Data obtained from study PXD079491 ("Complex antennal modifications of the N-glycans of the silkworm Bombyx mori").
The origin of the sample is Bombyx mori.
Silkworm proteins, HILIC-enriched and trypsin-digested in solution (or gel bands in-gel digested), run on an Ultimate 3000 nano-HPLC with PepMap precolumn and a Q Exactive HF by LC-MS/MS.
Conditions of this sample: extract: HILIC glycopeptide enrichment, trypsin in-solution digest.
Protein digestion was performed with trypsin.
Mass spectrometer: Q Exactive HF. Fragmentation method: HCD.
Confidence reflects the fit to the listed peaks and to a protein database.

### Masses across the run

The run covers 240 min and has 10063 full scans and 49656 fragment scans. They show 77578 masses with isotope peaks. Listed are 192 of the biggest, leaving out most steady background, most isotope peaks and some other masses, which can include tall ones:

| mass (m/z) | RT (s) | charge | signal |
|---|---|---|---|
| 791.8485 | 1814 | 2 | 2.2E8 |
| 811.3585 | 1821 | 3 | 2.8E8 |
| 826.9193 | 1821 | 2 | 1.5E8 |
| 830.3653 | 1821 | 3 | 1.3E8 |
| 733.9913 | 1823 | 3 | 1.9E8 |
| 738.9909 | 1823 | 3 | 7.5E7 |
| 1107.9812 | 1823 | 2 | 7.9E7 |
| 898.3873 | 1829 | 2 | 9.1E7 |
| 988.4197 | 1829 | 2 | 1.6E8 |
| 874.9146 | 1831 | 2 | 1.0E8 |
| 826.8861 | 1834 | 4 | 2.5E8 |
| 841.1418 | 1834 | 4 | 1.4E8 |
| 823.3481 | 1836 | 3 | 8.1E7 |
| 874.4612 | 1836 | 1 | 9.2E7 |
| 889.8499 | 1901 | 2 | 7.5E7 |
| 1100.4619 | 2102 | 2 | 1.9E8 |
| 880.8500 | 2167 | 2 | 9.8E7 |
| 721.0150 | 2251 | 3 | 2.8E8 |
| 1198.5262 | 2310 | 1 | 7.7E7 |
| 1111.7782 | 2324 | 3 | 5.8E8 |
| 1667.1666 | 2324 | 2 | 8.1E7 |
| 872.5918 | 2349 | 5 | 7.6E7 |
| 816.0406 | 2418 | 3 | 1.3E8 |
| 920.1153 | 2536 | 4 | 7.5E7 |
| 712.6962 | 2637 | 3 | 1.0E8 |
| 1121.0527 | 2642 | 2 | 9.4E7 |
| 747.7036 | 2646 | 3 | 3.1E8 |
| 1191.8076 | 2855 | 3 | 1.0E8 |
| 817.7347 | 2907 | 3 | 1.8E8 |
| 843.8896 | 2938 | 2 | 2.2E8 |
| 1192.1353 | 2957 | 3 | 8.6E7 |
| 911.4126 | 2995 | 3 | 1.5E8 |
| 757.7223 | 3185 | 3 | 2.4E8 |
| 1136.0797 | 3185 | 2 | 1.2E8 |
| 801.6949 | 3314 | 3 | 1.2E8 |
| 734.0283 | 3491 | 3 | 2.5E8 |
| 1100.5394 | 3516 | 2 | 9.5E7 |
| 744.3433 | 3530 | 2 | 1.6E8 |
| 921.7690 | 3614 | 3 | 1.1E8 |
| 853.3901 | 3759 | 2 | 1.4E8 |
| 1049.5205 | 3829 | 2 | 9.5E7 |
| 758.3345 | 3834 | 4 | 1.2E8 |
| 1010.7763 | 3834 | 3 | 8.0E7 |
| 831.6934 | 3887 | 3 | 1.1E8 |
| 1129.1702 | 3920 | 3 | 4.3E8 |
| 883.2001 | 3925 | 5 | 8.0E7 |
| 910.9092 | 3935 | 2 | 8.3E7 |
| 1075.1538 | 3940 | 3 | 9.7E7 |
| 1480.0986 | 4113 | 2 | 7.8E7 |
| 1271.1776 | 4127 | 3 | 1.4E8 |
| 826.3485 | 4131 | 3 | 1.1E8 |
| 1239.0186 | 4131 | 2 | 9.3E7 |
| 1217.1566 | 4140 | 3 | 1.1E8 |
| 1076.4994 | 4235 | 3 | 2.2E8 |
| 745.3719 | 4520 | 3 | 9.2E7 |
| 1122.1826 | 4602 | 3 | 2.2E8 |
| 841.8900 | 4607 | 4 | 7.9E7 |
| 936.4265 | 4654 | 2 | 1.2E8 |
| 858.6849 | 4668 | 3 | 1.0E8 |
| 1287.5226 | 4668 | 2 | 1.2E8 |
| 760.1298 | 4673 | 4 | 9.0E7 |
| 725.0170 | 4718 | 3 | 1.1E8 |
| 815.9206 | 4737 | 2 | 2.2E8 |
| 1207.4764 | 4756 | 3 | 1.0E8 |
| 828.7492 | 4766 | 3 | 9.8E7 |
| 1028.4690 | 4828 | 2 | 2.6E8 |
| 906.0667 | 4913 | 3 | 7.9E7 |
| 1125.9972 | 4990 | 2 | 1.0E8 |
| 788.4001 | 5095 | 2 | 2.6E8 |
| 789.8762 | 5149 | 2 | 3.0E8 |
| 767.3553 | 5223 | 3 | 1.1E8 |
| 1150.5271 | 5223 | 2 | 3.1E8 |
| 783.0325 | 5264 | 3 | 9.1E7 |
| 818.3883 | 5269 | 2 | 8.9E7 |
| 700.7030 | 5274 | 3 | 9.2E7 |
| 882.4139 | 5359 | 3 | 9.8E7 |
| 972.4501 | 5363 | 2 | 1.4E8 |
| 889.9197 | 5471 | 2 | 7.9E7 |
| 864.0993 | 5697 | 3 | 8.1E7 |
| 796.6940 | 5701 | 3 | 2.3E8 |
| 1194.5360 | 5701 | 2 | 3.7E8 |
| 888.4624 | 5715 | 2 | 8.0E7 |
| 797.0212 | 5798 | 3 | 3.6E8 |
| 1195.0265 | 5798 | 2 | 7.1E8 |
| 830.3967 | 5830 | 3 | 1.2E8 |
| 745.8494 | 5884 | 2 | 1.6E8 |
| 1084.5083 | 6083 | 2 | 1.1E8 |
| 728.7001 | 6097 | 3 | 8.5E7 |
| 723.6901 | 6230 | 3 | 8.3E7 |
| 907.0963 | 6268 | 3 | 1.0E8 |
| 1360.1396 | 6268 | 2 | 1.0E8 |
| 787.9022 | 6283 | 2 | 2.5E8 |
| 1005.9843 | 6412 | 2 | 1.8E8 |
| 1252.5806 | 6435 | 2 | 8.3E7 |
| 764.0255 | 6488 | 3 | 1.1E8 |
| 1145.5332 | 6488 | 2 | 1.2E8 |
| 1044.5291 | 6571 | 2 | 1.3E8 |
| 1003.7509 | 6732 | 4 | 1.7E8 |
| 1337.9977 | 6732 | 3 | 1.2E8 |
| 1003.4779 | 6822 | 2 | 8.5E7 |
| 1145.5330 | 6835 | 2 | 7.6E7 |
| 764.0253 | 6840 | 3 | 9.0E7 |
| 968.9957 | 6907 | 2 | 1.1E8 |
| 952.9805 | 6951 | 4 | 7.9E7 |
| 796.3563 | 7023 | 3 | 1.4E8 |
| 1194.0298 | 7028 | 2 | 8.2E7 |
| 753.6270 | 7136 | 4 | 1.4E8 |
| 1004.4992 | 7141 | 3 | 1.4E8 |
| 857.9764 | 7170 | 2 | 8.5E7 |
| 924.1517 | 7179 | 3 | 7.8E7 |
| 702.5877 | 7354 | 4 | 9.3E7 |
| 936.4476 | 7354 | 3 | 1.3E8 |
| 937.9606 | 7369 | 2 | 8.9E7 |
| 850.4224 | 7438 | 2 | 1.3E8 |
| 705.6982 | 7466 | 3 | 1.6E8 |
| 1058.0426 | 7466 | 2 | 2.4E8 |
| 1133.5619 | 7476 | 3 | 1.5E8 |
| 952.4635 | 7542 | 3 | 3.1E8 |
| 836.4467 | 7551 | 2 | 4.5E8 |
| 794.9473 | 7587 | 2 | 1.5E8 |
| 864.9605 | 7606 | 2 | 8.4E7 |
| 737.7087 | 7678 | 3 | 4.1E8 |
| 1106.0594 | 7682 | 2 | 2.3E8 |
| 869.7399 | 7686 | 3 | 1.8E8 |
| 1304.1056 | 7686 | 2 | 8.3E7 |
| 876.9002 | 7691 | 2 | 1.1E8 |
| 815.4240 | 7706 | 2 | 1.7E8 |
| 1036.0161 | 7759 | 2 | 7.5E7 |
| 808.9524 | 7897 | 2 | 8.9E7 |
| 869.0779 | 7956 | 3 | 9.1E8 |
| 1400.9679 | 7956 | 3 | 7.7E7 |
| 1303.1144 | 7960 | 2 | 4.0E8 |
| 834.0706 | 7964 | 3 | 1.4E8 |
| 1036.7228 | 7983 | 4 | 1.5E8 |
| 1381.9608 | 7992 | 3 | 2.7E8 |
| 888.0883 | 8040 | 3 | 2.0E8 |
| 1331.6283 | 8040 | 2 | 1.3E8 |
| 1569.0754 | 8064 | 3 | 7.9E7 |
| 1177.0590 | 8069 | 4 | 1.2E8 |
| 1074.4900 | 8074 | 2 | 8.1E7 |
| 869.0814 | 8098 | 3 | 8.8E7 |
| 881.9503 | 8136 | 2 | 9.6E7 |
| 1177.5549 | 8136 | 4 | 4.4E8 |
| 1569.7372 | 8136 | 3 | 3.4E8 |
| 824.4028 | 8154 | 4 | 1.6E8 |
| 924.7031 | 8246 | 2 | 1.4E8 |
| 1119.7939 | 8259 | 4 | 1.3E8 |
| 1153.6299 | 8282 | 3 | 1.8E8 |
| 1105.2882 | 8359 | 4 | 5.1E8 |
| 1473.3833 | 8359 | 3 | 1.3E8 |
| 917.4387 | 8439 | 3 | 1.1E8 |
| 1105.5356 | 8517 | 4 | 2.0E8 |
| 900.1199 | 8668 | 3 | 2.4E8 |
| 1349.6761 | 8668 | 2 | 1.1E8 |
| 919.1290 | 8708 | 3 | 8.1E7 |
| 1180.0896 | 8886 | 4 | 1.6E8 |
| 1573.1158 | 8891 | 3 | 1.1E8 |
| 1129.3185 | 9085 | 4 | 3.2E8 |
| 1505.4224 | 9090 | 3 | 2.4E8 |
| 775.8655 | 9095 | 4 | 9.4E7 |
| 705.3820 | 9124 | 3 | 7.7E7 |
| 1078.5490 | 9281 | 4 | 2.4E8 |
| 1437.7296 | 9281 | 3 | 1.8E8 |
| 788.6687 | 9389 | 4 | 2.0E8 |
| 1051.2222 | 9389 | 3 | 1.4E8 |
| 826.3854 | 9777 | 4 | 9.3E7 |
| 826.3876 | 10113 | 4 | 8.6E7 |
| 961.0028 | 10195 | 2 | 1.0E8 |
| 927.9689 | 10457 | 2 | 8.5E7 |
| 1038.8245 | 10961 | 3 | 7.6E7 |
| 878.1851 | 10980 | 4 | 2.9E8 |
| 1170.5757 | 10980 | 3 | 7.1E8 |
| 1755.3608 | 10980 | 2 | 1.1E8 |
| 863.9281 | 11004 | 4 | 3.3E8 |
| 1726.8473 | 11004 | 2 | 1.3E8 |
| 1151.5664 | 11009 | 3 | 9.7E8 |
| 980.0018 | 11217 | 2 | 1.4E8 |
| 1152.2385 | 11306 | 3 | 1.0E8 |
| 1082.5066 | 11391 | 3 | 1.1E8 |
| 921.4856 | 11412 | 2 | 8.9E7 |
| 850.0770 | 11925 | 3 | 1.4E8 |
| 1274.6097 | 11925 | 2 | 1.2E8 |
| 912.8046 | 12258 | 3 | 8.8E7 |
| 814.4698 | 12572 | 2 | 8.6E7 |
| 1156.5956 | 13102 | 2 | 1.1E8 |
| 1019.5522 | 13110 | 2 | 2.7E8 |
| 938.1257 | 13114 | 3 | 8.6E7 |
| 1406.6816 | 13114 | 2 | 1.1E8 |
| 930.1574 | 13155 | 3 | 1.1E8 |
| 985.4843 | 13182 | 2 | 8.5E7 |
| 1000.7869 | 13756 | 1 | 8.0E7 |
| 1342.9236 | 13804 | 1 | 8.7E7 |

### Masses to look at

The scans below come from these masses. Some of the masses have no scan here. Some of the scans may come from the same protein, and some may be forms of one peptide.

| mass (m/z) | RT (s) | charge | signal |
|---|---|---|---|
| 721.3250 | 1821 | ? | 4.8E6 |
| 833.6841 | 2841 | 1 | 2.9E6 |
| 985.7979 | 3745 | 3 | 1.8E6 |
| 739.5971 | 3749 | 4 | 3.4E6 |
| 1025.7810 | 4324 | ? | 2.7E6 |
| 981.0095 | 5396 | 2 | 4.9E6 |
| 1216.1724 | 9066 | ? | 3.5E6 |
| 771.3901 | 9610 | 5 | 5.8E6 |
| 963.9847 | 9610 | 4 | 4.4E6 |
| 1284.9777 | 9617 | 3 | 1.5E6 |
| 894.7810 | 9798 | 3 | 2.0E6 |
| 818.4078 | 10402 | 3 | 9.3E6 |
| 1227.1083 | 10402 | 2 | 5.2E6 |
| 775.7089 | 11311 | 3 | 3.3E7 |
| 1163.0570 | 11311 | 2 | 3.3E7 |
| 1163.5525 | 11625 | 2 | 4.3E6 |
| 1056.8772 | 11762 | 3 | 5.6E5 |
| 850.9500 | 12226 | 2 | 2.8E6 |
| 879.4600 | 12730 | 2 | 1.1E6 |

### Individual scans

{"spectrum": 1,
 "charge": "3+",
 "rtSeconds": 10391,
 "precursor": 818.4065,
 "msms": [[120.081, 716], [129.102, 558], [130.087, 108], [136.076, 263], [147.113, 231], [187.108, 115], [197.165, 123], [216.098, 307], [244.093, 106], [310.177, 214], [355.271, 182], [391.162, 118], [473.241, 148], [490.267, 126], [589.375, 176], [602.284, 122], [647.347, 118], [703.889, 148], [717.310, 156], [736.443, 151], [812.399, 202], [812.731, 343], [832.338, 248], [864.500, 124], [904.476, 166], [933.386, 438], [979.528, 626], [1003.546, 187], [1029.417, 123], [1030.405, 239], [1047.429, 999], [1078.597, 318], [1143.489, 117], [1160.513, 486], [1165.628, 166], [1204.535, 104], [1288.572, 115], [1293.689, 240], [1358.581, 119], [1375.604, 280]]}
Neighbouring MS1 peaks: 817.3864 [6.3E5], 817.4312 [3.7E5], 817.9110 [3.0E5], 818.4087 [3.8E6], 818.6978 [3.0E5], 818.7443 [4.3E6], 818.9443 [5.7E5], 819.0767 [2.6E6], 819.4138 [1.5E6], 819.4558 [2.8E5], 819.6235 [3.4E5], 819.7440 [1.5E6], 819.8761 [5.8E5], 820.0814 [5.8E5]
Top hit: KILSFFQDVSQLNTDDEYYK (0.99)
From: Sex-specific storage-protein 2 (SP2, P20613)
Ions assigned:
mz,ion
147.113,y1
310.177,y2
473.241,y3
602.284,y4
717.310,y5
832.338,y6
933.386,y7
1047.429,y8
1160.513,y9
1288.572,y10
1375.604,y11
355.271,b3
589.375,b5
736.443,b6
864.500,b7
979.528,b8
490.267,b8^2+
1078.597,b9
1165.628,b10
1293.689,b11
647.347,b11^2+
703.889,b12^2+
129.102,y1-H2O
130.087,y1-NH3
1029.417,y8-H2O
1030.405,y8-NH3
1143.489,y9-NH3
1358.581,y11-NH3
812.399,prec-H2O^3+
812.731,prec-NH3^3+
187.108,int VS
216.098,int SQ
244.093,int QD
391.162,int FQD
120.081,imm. F
136.076,imm. Y

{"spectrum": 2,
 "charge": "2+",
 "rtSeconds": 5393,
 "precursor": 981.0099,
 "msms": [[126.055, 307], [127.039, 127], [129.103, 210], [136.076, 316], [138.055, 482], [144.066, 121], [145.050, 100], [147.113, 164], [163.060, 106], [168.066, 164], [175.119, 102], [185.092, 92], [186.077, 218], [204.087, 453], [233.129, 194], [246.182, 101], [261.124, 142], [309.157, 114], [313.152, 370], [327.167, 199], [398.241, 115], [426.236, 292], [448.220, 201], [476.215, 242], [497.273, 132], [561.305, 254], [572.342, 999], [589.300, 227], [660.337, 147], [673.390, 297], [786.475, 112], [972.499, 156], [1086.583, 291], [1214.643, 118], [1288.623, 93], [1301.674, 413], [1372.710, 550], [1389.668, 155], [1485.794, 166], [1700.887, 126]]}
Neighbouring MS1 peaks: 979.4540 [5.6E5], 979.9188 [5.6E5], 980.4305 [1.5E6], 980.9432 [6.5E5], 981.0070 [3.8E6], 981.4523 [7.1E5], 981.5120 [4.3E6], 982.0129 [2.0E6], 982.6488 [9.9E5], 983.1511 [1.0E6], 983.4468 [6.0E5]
Top hit: YPSGAIASQGNELTPTQVK (0.99)
From: Uncharacterized protein (101745703, A0A8R2AF86)
Ions assigned:
mz,ion
147.113,y1
246.182,y2
572.342,y5
673.390,y6
786.475,y7
1086.583,y10
1214.643,y11
1301.674,y12
1372.710,y13
1485.794,y14
1700.887,y17
261.124,b2
476.215,b5
589.300,b6
660.337,b7
1288.623,b13
1389.668,b14
129.103,y1-H2O
233.129,a2
448.220,a5
561.305,a6
972.499,prec-NH3^2+
185.092,int PS
309.157,int PTQ-H2O
313.152,int PSGA
327.167,int PTQ
426.236,int PTQV
497.273,int PSGAIA
136.076,imm. Y

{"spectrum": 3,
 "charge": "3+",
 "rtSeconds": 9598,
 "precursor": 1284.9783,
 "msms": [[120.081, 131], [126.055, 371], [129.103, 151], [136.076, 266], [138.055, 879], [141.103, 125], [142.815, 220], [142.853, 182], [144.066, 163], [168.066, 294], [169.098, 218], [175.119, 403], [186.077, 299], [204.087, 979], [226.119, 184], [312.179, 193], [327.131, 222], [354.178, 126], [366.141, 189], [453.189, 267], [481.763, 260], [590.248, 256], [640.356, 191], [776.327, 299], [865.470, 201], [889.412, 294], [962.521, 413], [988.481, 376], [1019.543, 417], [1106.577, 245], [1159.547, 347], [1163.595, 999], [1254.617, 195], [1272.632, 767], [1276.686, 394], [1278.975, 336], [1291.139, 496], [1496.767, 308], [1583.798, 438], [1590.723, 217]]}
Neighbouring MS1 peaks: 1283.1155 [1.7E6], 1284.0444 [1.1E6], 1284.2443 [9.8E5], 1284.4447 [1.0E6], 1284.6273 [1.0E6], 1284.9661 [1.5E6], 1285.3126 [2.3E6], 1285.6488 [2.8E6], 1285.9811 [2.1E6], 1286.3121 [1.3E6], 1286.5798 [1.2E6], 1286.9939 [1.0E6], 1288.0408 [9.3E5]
Top hit: no peptide assigned

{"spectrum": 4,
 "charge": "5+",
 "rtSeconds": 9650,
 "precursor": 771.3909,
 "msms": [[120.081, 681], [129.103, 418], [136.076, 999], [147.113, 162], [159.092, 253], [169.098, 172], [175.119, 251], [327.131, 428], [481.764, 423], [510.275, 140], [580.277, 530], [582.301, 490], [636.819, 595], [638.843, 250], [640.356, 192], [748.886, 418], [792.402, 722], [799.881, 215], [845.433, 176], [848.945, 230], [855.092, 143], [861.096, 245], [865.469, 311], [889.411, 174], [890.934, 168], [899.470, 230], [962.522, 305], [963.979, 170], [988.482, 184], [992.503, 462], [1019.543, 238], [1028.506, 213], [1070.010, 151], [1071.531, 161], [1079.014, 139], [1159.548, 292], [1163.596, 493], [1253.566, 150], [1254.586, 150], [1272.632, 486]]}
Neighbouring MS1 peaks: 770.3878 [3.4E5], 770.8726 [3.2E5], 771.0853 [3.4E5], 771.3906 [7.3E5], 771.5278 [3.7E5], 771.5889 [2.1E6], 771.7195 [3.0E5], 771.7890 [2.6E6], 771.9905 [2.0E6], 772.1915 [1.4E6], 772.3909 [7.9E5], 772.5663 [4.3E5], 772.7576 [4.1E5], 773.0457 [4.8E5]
Top hit: unassigned

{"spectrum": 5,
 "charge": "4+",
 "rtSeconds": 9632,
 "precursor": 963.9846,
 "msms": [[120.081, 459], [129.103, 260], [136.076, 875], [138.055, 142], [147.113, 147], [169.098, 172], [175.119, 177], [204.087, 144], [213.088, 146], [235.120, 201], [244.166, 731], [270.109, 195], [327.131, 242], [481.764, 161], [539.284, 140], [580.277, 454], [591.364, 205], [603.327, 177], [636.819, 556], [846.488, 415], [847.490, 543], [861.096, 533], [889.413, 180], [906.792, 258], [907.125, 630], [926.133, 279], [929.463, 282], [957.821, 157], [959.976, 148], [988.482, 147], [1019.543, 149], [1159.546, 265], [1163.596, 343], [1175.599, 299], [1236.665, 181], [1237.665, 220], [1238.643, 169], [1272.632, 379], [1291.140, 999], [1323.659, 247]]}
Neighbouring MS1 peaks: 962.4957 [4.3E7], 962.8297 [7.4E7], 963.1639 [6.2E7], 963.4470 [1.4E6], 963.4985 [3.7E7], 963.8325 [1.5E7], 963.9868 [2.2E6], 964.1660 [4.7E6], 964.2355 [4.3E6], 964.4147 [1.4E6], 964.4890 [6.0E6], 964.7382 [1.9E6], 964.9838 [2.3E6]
Top hit: no reliable match

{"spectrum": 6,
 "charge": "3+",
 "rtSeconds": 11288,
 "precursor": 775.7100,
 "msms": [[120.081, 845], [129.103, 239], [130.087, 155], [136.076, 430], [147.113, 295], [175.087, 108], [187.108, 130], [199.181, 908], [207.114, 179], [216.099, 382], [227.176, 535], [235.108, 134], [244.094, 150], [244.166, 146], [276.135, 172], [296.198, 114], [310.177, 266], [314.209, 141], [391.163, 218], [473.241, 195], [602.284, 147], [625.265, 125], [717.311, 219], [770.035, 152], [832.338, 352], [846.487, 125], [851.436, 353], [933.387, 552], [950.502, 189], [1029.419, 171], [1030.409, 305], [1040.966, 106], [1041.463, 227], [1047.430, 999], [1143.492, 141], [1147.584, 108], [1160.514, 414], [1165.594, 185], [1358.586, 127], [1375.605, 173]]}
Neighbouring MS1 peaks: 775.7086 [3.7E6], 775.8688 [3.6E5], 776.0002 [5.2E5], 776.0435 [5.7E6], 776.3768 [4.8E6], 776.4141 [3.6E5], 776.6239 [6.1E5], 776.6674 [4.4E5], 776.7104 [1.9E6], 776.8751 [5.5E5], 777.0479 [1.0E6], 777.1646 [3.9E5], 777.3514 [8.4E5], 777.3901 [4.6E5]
Against scan 1, this peptide measures about 128.09 Da lighter. The peaks in common include scan 1's y3, y4, y5, y6, y7, y8, y9 and y11. Moved by the same mass: scan 1's b3 to 227.176 (b2 here), b8 to 851.436 (b7 here), b9 to 950.502 (b8 here), b11 to 1165.594 (b10 here).
Top hit: ILSFFQDVSQLNTDDEYYK (0.99)
From: Sex-specific storage-protein 2 (SP2, P20613)
Ions assigned:
mz,ion
147.113,y1
310.177,y2
473.241,y3
602.284,y4
717.311,y5
832.338,y6
933.387,y7
1047.430,y8
1160.514,y9
1375.605,y11
227.176,b2
314.209,b3
851.436,b7
950.502,b8
1165.594,b10
129.103,y1-H2O
130.087,y1-NH3
1029.419,y8-H2O
1030.409,y8-NH3
1143.492,y9-NH3
1358.586,y11-NH3
1040.966,y17-H2O^2+
1041.463,y17-NH3^2+
296.198,b3-H2O
1147.584,b10-H2O
199.181,a2
770.035,prec-NH3^3+
187.108,int VS
207.114,int SF-CO
216.099,int SQ
235.108,int SF
244.094,int QD
276.135,int FQ
391.163,int FQD
120.081,imm. F
136.076,imm. Y

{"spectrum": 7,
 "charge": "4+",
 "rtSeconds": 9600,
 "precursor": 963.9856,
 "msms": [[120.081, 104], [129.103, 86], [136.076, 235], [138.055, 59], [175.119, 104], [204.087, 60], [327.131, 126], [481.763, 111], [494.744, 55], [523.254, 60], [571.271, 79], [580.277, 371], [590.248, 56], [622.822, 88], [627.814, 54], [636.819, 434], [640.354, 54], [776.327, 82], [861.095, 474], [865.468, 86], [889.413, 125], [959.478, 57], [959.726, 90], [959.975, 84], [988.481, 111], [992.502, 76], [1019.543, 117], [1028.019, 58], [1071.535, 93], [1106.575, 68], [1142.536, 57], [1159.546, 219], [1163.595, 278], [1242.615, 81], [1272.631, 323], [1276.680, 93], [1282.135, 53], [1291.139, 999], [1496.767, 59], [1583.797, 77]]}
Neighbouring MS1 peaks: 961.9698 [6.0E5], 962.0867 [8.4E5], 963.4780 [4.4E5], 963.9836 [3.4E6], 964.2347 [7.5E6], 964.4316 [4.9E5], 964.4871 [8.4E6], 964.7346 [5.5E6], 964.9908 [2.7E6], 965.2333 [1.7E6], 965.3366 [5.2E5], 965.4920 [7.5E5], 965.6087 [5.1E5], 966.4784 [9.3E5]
Top hit: not identified

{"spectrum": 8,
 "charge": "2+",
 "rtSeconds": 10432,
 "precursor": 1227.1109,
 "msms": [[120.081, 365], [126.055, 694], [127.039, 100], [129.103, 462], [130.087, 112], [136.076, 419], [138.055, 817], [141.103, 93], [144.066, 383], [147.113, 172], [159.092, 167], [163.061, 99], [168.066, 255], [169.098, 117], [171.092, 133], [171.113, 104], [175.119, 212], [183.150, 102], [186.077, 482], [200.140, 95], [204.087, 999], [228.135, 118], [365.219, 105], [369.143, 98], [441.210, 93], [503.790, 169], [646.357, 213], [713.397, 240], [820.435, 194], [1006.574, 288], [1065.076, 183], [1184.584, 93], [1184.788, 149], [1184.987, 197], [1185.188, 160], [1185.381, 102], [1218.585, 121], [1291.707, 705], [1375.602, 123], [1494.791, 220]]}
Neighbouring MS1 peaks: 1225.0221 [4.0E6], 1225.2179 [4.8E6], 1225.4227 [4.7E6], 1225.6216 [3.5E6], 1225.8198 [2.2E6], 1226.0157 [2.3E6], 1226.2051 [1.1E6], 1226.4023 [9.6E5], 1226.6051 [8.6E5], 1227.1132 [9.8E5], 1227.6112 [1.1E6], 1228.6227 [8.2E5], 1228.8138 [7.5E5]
Top hit: KILSFFQDVSQLNTDDEYYK (0.60)
From: Sex-specific storage-protein 2 (SP2, P20613), if the peptide is right
Ions assigned:
mz,ion
147.113,y1
1375.602,y11
129.103,y1-H2O
130.087,y1-NH3
1218.585,prec-NH3^2+
120.081,imm. F
136.076,imm. Y

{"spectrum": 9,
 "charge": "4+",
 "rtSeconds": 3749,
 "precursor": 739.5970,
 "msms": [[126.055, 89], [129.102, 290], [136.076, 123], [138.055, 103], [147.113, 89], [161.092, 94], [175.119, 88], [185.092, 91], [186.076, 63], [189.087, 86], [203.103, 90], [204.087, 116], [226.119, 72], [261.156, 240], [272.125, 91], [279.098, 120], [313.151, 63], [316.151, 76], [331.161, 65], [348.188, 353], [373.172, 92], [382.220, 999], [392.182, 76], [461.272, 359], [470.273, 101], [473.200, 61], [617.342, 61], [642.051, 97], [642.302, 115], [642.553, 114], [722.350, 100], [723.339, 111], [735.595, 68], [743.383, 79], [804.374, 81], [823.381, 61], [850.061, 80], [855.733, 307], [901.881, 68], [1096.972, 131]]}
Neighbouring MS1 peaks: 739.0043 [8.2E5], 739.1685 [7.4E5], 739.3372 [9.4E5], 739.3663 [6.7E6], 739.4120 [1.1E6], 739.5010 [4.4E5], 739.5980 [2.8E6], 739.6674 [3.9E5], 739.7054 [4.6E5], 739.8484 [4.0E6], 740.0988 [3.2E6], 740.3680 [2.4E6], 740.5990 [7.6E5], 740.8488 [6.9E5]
Top hit: TSTTPGHENC(+57.02)TFHHDLELDHRPPTR (0.90)
From: GTP cyclohydrolase 1 (GTPCHI b, B7XAK4)
Ions assigned:
mz,ion
175.119,y1
470.273,y4
382.220,y6^2+
617.342,y10^2+
743.383,y12^2+
804.374,y19^3+
823.381,y20^3+
855.733,y21^3+
189.087,b2
1096.972,b19^2+
272.125,b3-H2O
373.172,b4-H2O
161.092,a2
185.092,int TT-H2O
203.103,int TT

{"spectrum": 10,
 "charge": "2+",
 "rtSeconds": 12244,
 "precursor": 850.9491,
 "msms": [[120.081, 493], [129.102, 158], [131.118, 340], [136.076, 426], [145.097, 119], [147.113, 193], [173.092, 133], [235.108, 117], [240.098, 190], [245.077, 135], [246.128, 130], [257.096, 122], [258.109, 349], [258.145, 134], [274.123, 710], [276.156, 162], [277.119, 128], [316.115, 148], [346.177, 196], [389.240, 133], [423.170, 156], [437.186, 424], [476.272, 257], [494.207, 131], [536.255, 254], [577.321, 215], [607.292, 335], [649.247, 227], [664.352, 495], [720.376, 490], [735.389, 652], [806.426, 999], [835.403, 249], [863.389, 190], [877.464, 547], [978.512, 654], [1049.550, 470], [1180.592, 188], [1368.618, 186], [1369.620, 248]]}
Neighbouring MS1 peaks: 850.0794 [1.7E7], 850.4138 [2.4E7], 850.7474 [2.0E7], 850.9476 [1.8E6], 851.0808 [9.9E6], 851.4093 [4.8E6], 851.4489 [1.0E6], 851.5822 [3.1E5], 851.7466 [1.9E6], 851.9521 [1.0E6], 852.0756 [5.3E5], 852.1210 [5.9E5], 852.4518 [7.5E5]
Top hit: DEAIALFHLFYYAK (0.60)
From: a variant or close relative of Sex-specific storage-protein 2 (SP2, P20613), if the peptide is right
Ions assigned:
mz,ion
147.113,y1
245.077,b2
316.115,b3
129.102,y1-H2O
720.376,y12-NH3^2+
120.081,imm. F
136.076,imm. Y
Probable co-eluting peptide: LC(+57.02)YVALDFEQEMATAAASTSLEK, charge 3, m/z 850.08; its peaks: b2 274.123, y2 276.156, y3 389.240, b3 437.186, y4 476.272, b4 536.255, y5 577.321, b5 607.292, y6 664.352, y7 735.389, y8 806.426, b7 835.403, y9 877.464, y10 978.512, y11 1049.550, y12 1180.592, b11 1368.618

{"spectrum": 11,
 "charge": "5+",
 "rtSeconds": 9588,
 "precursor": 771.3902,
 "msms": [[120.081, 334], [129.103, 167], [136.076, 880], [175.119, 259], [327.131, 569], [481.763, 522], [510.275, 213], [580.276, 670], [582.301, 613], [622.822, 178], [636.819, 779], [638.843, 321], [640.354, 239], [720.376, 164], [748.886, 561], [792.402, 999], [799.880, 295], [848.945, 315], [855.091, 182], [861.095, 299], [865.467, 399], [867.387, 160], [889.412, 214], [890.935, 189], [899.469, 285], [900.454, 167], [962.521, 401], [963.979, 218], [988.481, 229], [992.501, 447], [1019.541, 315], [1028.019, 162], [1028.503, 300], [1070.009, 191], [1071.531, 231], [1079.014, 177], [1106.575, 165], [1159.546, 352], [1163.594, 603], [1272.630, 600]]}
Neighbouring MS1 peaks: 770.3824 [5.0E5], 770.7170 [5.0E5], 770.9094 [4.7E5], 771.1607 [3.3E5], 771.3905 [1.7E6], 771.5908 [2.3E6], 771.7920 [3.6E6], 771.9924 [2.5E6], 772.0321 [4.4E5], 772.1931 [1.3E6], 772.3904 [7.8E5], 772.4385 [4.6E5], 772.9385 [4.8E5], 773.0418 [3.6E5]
Top hit: no peptide assigned

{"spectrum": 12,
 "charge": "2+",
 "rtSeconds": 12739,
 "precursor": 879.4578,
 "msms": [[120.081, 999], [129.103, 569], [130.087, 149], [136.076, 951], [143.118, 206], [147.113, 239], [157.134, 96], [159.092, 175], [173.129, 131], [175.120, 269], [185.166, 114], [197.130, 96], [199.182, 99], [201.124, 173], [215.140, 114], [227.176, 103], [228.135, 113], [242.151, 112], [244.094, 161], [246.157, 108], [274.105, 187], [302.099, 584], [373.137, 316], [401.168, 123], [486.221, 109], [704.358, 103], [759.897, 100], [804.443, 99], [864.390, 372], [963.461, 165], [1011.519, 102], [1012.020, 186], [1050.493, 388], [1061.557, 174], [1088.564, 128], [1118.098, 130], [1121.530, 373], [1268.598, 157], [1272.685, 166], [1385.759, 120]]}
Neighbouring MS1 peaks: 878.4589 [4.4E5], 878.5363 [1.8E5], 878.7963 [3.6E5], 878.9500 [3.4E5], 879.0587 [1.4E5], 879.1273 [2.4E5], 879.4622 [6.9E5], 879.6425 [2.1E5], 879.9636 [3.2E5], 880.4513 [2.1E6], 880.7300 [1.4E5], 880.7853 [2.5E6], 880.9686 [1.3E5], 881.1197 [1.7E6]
Top hit: (+57.02)-DEAIALFHLFYYAK (0.25); else D(+57.02)EAIALFHLFYYAK (0.05); else DE(+57.02)AIALFHLFYYAK (0.05)
From: a variant or close relative of Sex-specific storage-protein 2 (SP2, P20613), if the peptide is right
Ions assigned for the first candidate:
mz,ion
147.113,y1
1088.564,y8
1272.685,y10
1385.759,y11
302.099,b2
373.137,b3
486.221,b4
129.103,y1-H2O
130.087,y1-NH3
201.124,y2-NH3
274.105,a2
120.081,imm. F
136.076,imm. Y

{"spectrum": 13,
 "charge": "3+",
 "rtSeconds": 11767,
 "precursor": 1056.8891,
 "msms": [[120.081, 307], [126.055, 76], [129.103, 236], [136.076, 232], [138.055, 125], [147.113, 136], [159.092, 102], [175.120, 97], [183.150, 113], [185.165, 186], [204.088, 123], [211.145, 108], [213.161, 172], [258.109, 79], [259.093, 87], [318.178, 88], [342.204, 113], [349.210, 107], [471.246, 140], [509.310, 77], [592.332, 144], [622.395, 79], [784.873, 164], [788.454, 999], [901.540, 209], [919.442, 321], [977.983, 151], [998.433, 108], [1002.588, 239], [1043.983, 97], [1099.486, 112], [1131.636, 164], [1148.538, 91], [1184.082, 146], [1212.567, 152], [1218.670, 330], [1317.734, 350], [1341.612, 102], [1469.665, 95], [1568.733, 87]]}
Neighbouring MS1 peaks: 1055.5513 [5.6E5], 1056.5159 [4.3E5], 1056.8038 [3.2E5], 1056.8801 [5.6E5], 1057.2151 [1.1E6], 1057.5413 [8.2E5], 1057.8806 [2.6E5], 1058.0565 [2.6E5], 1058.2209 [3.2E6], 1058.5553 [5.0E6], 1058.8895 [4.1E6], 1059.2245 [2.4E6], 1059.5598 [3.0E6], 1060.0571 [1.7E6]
Top hit: LPLGQLLAEFPNSPSGGGWVHSVSFSADGNK (0.60)
From: Actin-related protein 2/3 complex subunit (sop2, Q5S745), if the peptide is right
Ions assigned:
mz,ion
147.113,y1
318.178,y3
1148.538,y11
1043.983,y21^2+
211.145,b2
509.310,b5
622.395,b6
129.103,y1-H2O
183.150,a2
120.081,imm. F
159.092,imm. W

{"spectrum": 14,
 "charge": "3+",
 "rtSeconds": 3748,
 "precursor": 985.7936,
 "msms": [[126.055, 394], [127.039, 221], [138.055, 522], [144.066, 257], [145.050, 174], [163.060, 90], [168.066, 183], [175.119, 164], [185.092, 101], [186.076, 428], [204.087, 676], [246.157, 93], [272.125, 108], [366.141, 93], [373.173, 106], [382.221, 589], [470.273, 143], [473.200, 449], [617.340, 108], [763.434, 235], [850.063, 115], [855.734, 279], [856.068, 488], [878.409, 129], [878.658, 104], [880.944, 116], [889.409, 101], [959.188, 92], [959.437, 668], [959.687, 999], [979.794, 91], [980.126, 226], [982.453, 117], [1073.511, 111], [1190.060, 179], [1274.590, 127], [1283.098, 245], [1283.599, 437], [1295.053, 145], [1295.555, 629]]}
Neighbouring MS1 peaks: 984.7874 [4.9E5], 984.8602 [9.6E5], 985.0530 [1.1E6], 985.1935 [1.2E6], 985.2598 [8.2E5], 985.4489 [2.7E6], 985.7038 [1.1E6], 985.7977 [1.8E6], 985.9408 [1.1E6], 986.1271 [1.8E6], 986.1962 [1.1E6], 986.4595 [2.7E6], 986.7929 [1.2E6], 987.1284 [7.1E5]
Same neutral mass as scan 9, in a different charge state and at about the same time. Recurring here: scan 9's y1, y4, y6^2+ and y10^2+.
Top hit: TSTTPGHENC(+57.02)TFHHDLELDHRPPTR (0.60)
From: GTP cyclohydrolase 1 (GTPCHI b, B7XAK4), if the peptide is right
Ions assigned:
mz,ion
175.119,y1
470.273,y4
763.434,y6
382.221,y6^2+
617.340,y10^2+
1283.098,y21^2+
1274.590,y21-NH3^2+
272.125,b3-H2O
373.173,b4-H2O
979.794,prec-H2O^3+
980.126,prec-H2O^3+ 13C
1283.599,y21^2+ 13C

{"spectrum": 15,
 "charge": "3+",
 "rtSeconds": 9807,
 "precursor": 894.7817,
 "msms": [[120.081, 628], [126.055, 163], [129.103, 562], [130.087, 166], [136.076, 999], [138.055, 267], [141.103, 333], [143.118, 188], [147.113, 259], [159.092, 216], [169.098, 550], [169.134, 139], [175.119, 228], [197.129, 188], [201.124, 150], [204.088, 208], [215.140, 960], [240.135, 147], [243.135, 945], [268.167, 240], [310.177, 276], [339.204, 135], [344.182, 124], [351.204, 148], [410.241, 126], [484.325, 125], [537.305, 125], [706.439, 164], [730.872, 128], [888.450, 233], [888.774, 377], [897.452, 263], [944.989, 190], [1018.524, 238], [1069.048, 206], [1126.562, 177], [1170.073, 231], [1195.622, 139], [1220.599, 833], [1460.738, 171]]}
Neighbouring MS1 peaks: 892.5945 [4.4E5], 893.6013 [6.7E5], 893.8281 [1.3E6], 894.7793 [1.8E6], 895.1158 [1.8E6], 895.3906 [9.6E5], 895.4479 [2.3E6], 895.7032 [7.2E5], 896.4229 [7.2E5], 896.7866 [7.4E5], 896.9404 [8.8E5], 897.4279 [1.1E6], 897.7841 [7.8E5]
Top hit: IETSDTFLDSIHQNAISC(+57.02)INIYK (0.99)
From: Actin-related protein 2/3 complex subunit (sop2, Q5S745)
Ions assigned:
mz,ion
147.113,y1
310.177,y2
537.305,y4
897.452,y7
1195.622,y10
1460.738,y12
730.872,y12^2+
888.450,y15^2+
944.989,y16^2+
1018.524,y17^2+
1069.048,y18^2+
1126.562,y19^2+
1170.073,y20^2+
1220.599,y21^2+
243.135,b2
344.182,b3
129.103,y1-H2O
130.087,y1-NH3
215.140,a2
888.774,prec-H2O^3+
201.124,int SI
120.081,imm. F
136.076,imm. Y

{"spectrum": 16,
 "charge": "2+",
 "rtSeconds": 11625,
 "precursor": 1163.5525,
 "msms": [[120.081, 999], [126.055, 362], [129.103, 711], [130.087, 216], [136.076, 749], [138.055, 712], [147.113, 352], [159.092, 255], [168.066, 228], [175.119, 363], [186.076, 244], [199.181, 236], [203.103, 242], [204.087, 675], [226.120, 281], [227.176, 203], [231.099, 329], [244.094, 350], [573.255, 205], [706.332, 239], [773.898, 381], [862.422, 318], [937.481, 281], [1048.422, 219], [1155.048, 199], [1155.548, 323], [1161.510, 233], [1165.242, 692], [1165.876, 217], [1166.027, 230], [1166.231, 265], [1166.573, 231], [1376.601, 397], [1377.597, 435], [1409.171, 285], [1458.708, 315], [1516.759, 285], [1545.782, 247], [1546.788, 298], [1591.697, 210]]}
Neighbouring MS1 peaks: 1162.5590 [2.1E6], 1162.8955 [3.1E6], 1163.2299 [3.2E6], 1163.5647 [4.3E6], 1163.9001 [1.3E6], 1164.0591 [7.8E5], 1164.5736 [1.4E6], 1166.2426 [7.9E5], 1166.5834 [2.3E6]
Top hit: ILSFFQDVSQLN(+0.98)TDDEYYK (0.40)
From: Sex-specific storage-protein 2 (SP2, P20613), if the peptide is right
Ions assigned:
mz,ion
147.113,y1
1048.422,y8
1161.510,y9
1376.601,y11
227.176,b2
129.103,y1-H2O
130.087,y1-NH3
199.181,a2
1155.048,prec-NH3^2+
120.081,imm. F
136.076,imm. Y
1155.548,prec-NH3^2+ 13C
1377.597,y11 13C

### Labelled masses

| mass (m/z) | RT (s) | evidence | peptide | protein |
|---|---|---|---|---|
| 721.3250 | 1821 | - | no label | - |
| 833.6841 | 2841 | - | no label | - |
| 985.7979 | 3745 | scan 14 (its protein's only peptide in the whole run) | TSTTPGHENC(+57.02)TFHHDLELDHRPPTR (uncertain) | GTPCHI b, if the peptide is right (rests on one peptide) |
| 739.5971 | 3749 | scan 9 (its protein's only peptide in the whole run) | TSTTPGHENC(+57.02)TFHHDLELDHRPPTR | GTPCHI b (rests on one peptide) |
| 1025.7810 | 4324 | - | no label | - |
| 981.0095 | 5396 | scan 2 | YPSGAIASQGNELTPTQVK | Uncharacterized protein (A0A8R2AF86) |
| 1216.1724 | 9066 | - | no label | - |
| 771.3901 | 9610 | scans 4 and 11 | no label | - |
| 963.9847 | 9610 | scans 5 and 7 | no label | - |
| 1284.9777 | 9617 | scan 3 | no label | - |
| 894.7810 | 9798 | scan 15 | IETSDTFLDSIHQNAISC(+57.02)INIYK | sop2 |
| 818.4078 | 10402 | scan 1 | KILSFFQDVSQLNTDDEYYK | SP2 |
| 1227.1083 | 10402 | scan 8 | KILSFFQDVSQLNTDDEYYK (uncertain) | SP2, if the peptide is right |
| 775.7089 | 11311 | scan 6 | ILSFFQDVSQLNTDDEYYK | SP2 |
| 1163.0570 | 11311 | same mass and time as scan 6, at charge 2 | ILSFFQDVSQLNTDDEYYK | SP2 |
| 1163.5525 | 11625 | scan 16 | ILSFFQDVSQLN(+0.98)TDDEYYK (only a guess) | SP2, if the peptide is right |
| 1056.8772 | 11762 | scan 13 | LPLGQLLAEFPNSPSGGGWVHSVSFSADGNK (uncertain) | sop2, if the peptide is right |
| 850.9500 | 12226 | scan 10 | DEAIALFHLFYYAK (uncertain) | a variant or close relative of SP2, if the peptide is right |
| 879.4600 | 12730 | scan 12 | (+57.02)-DEAIALFHLFYYAK (only a guess) | a variant or close relative of SP2, if the peptide is right |

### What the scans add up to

- Scans 1 and 6: 2 peptides of Sex-specific storage-protein 2 (SP2, P20613). These scans cover residues 40-59 of its 704 residues. Scans 8, 10, 12 and 16 may belong here too.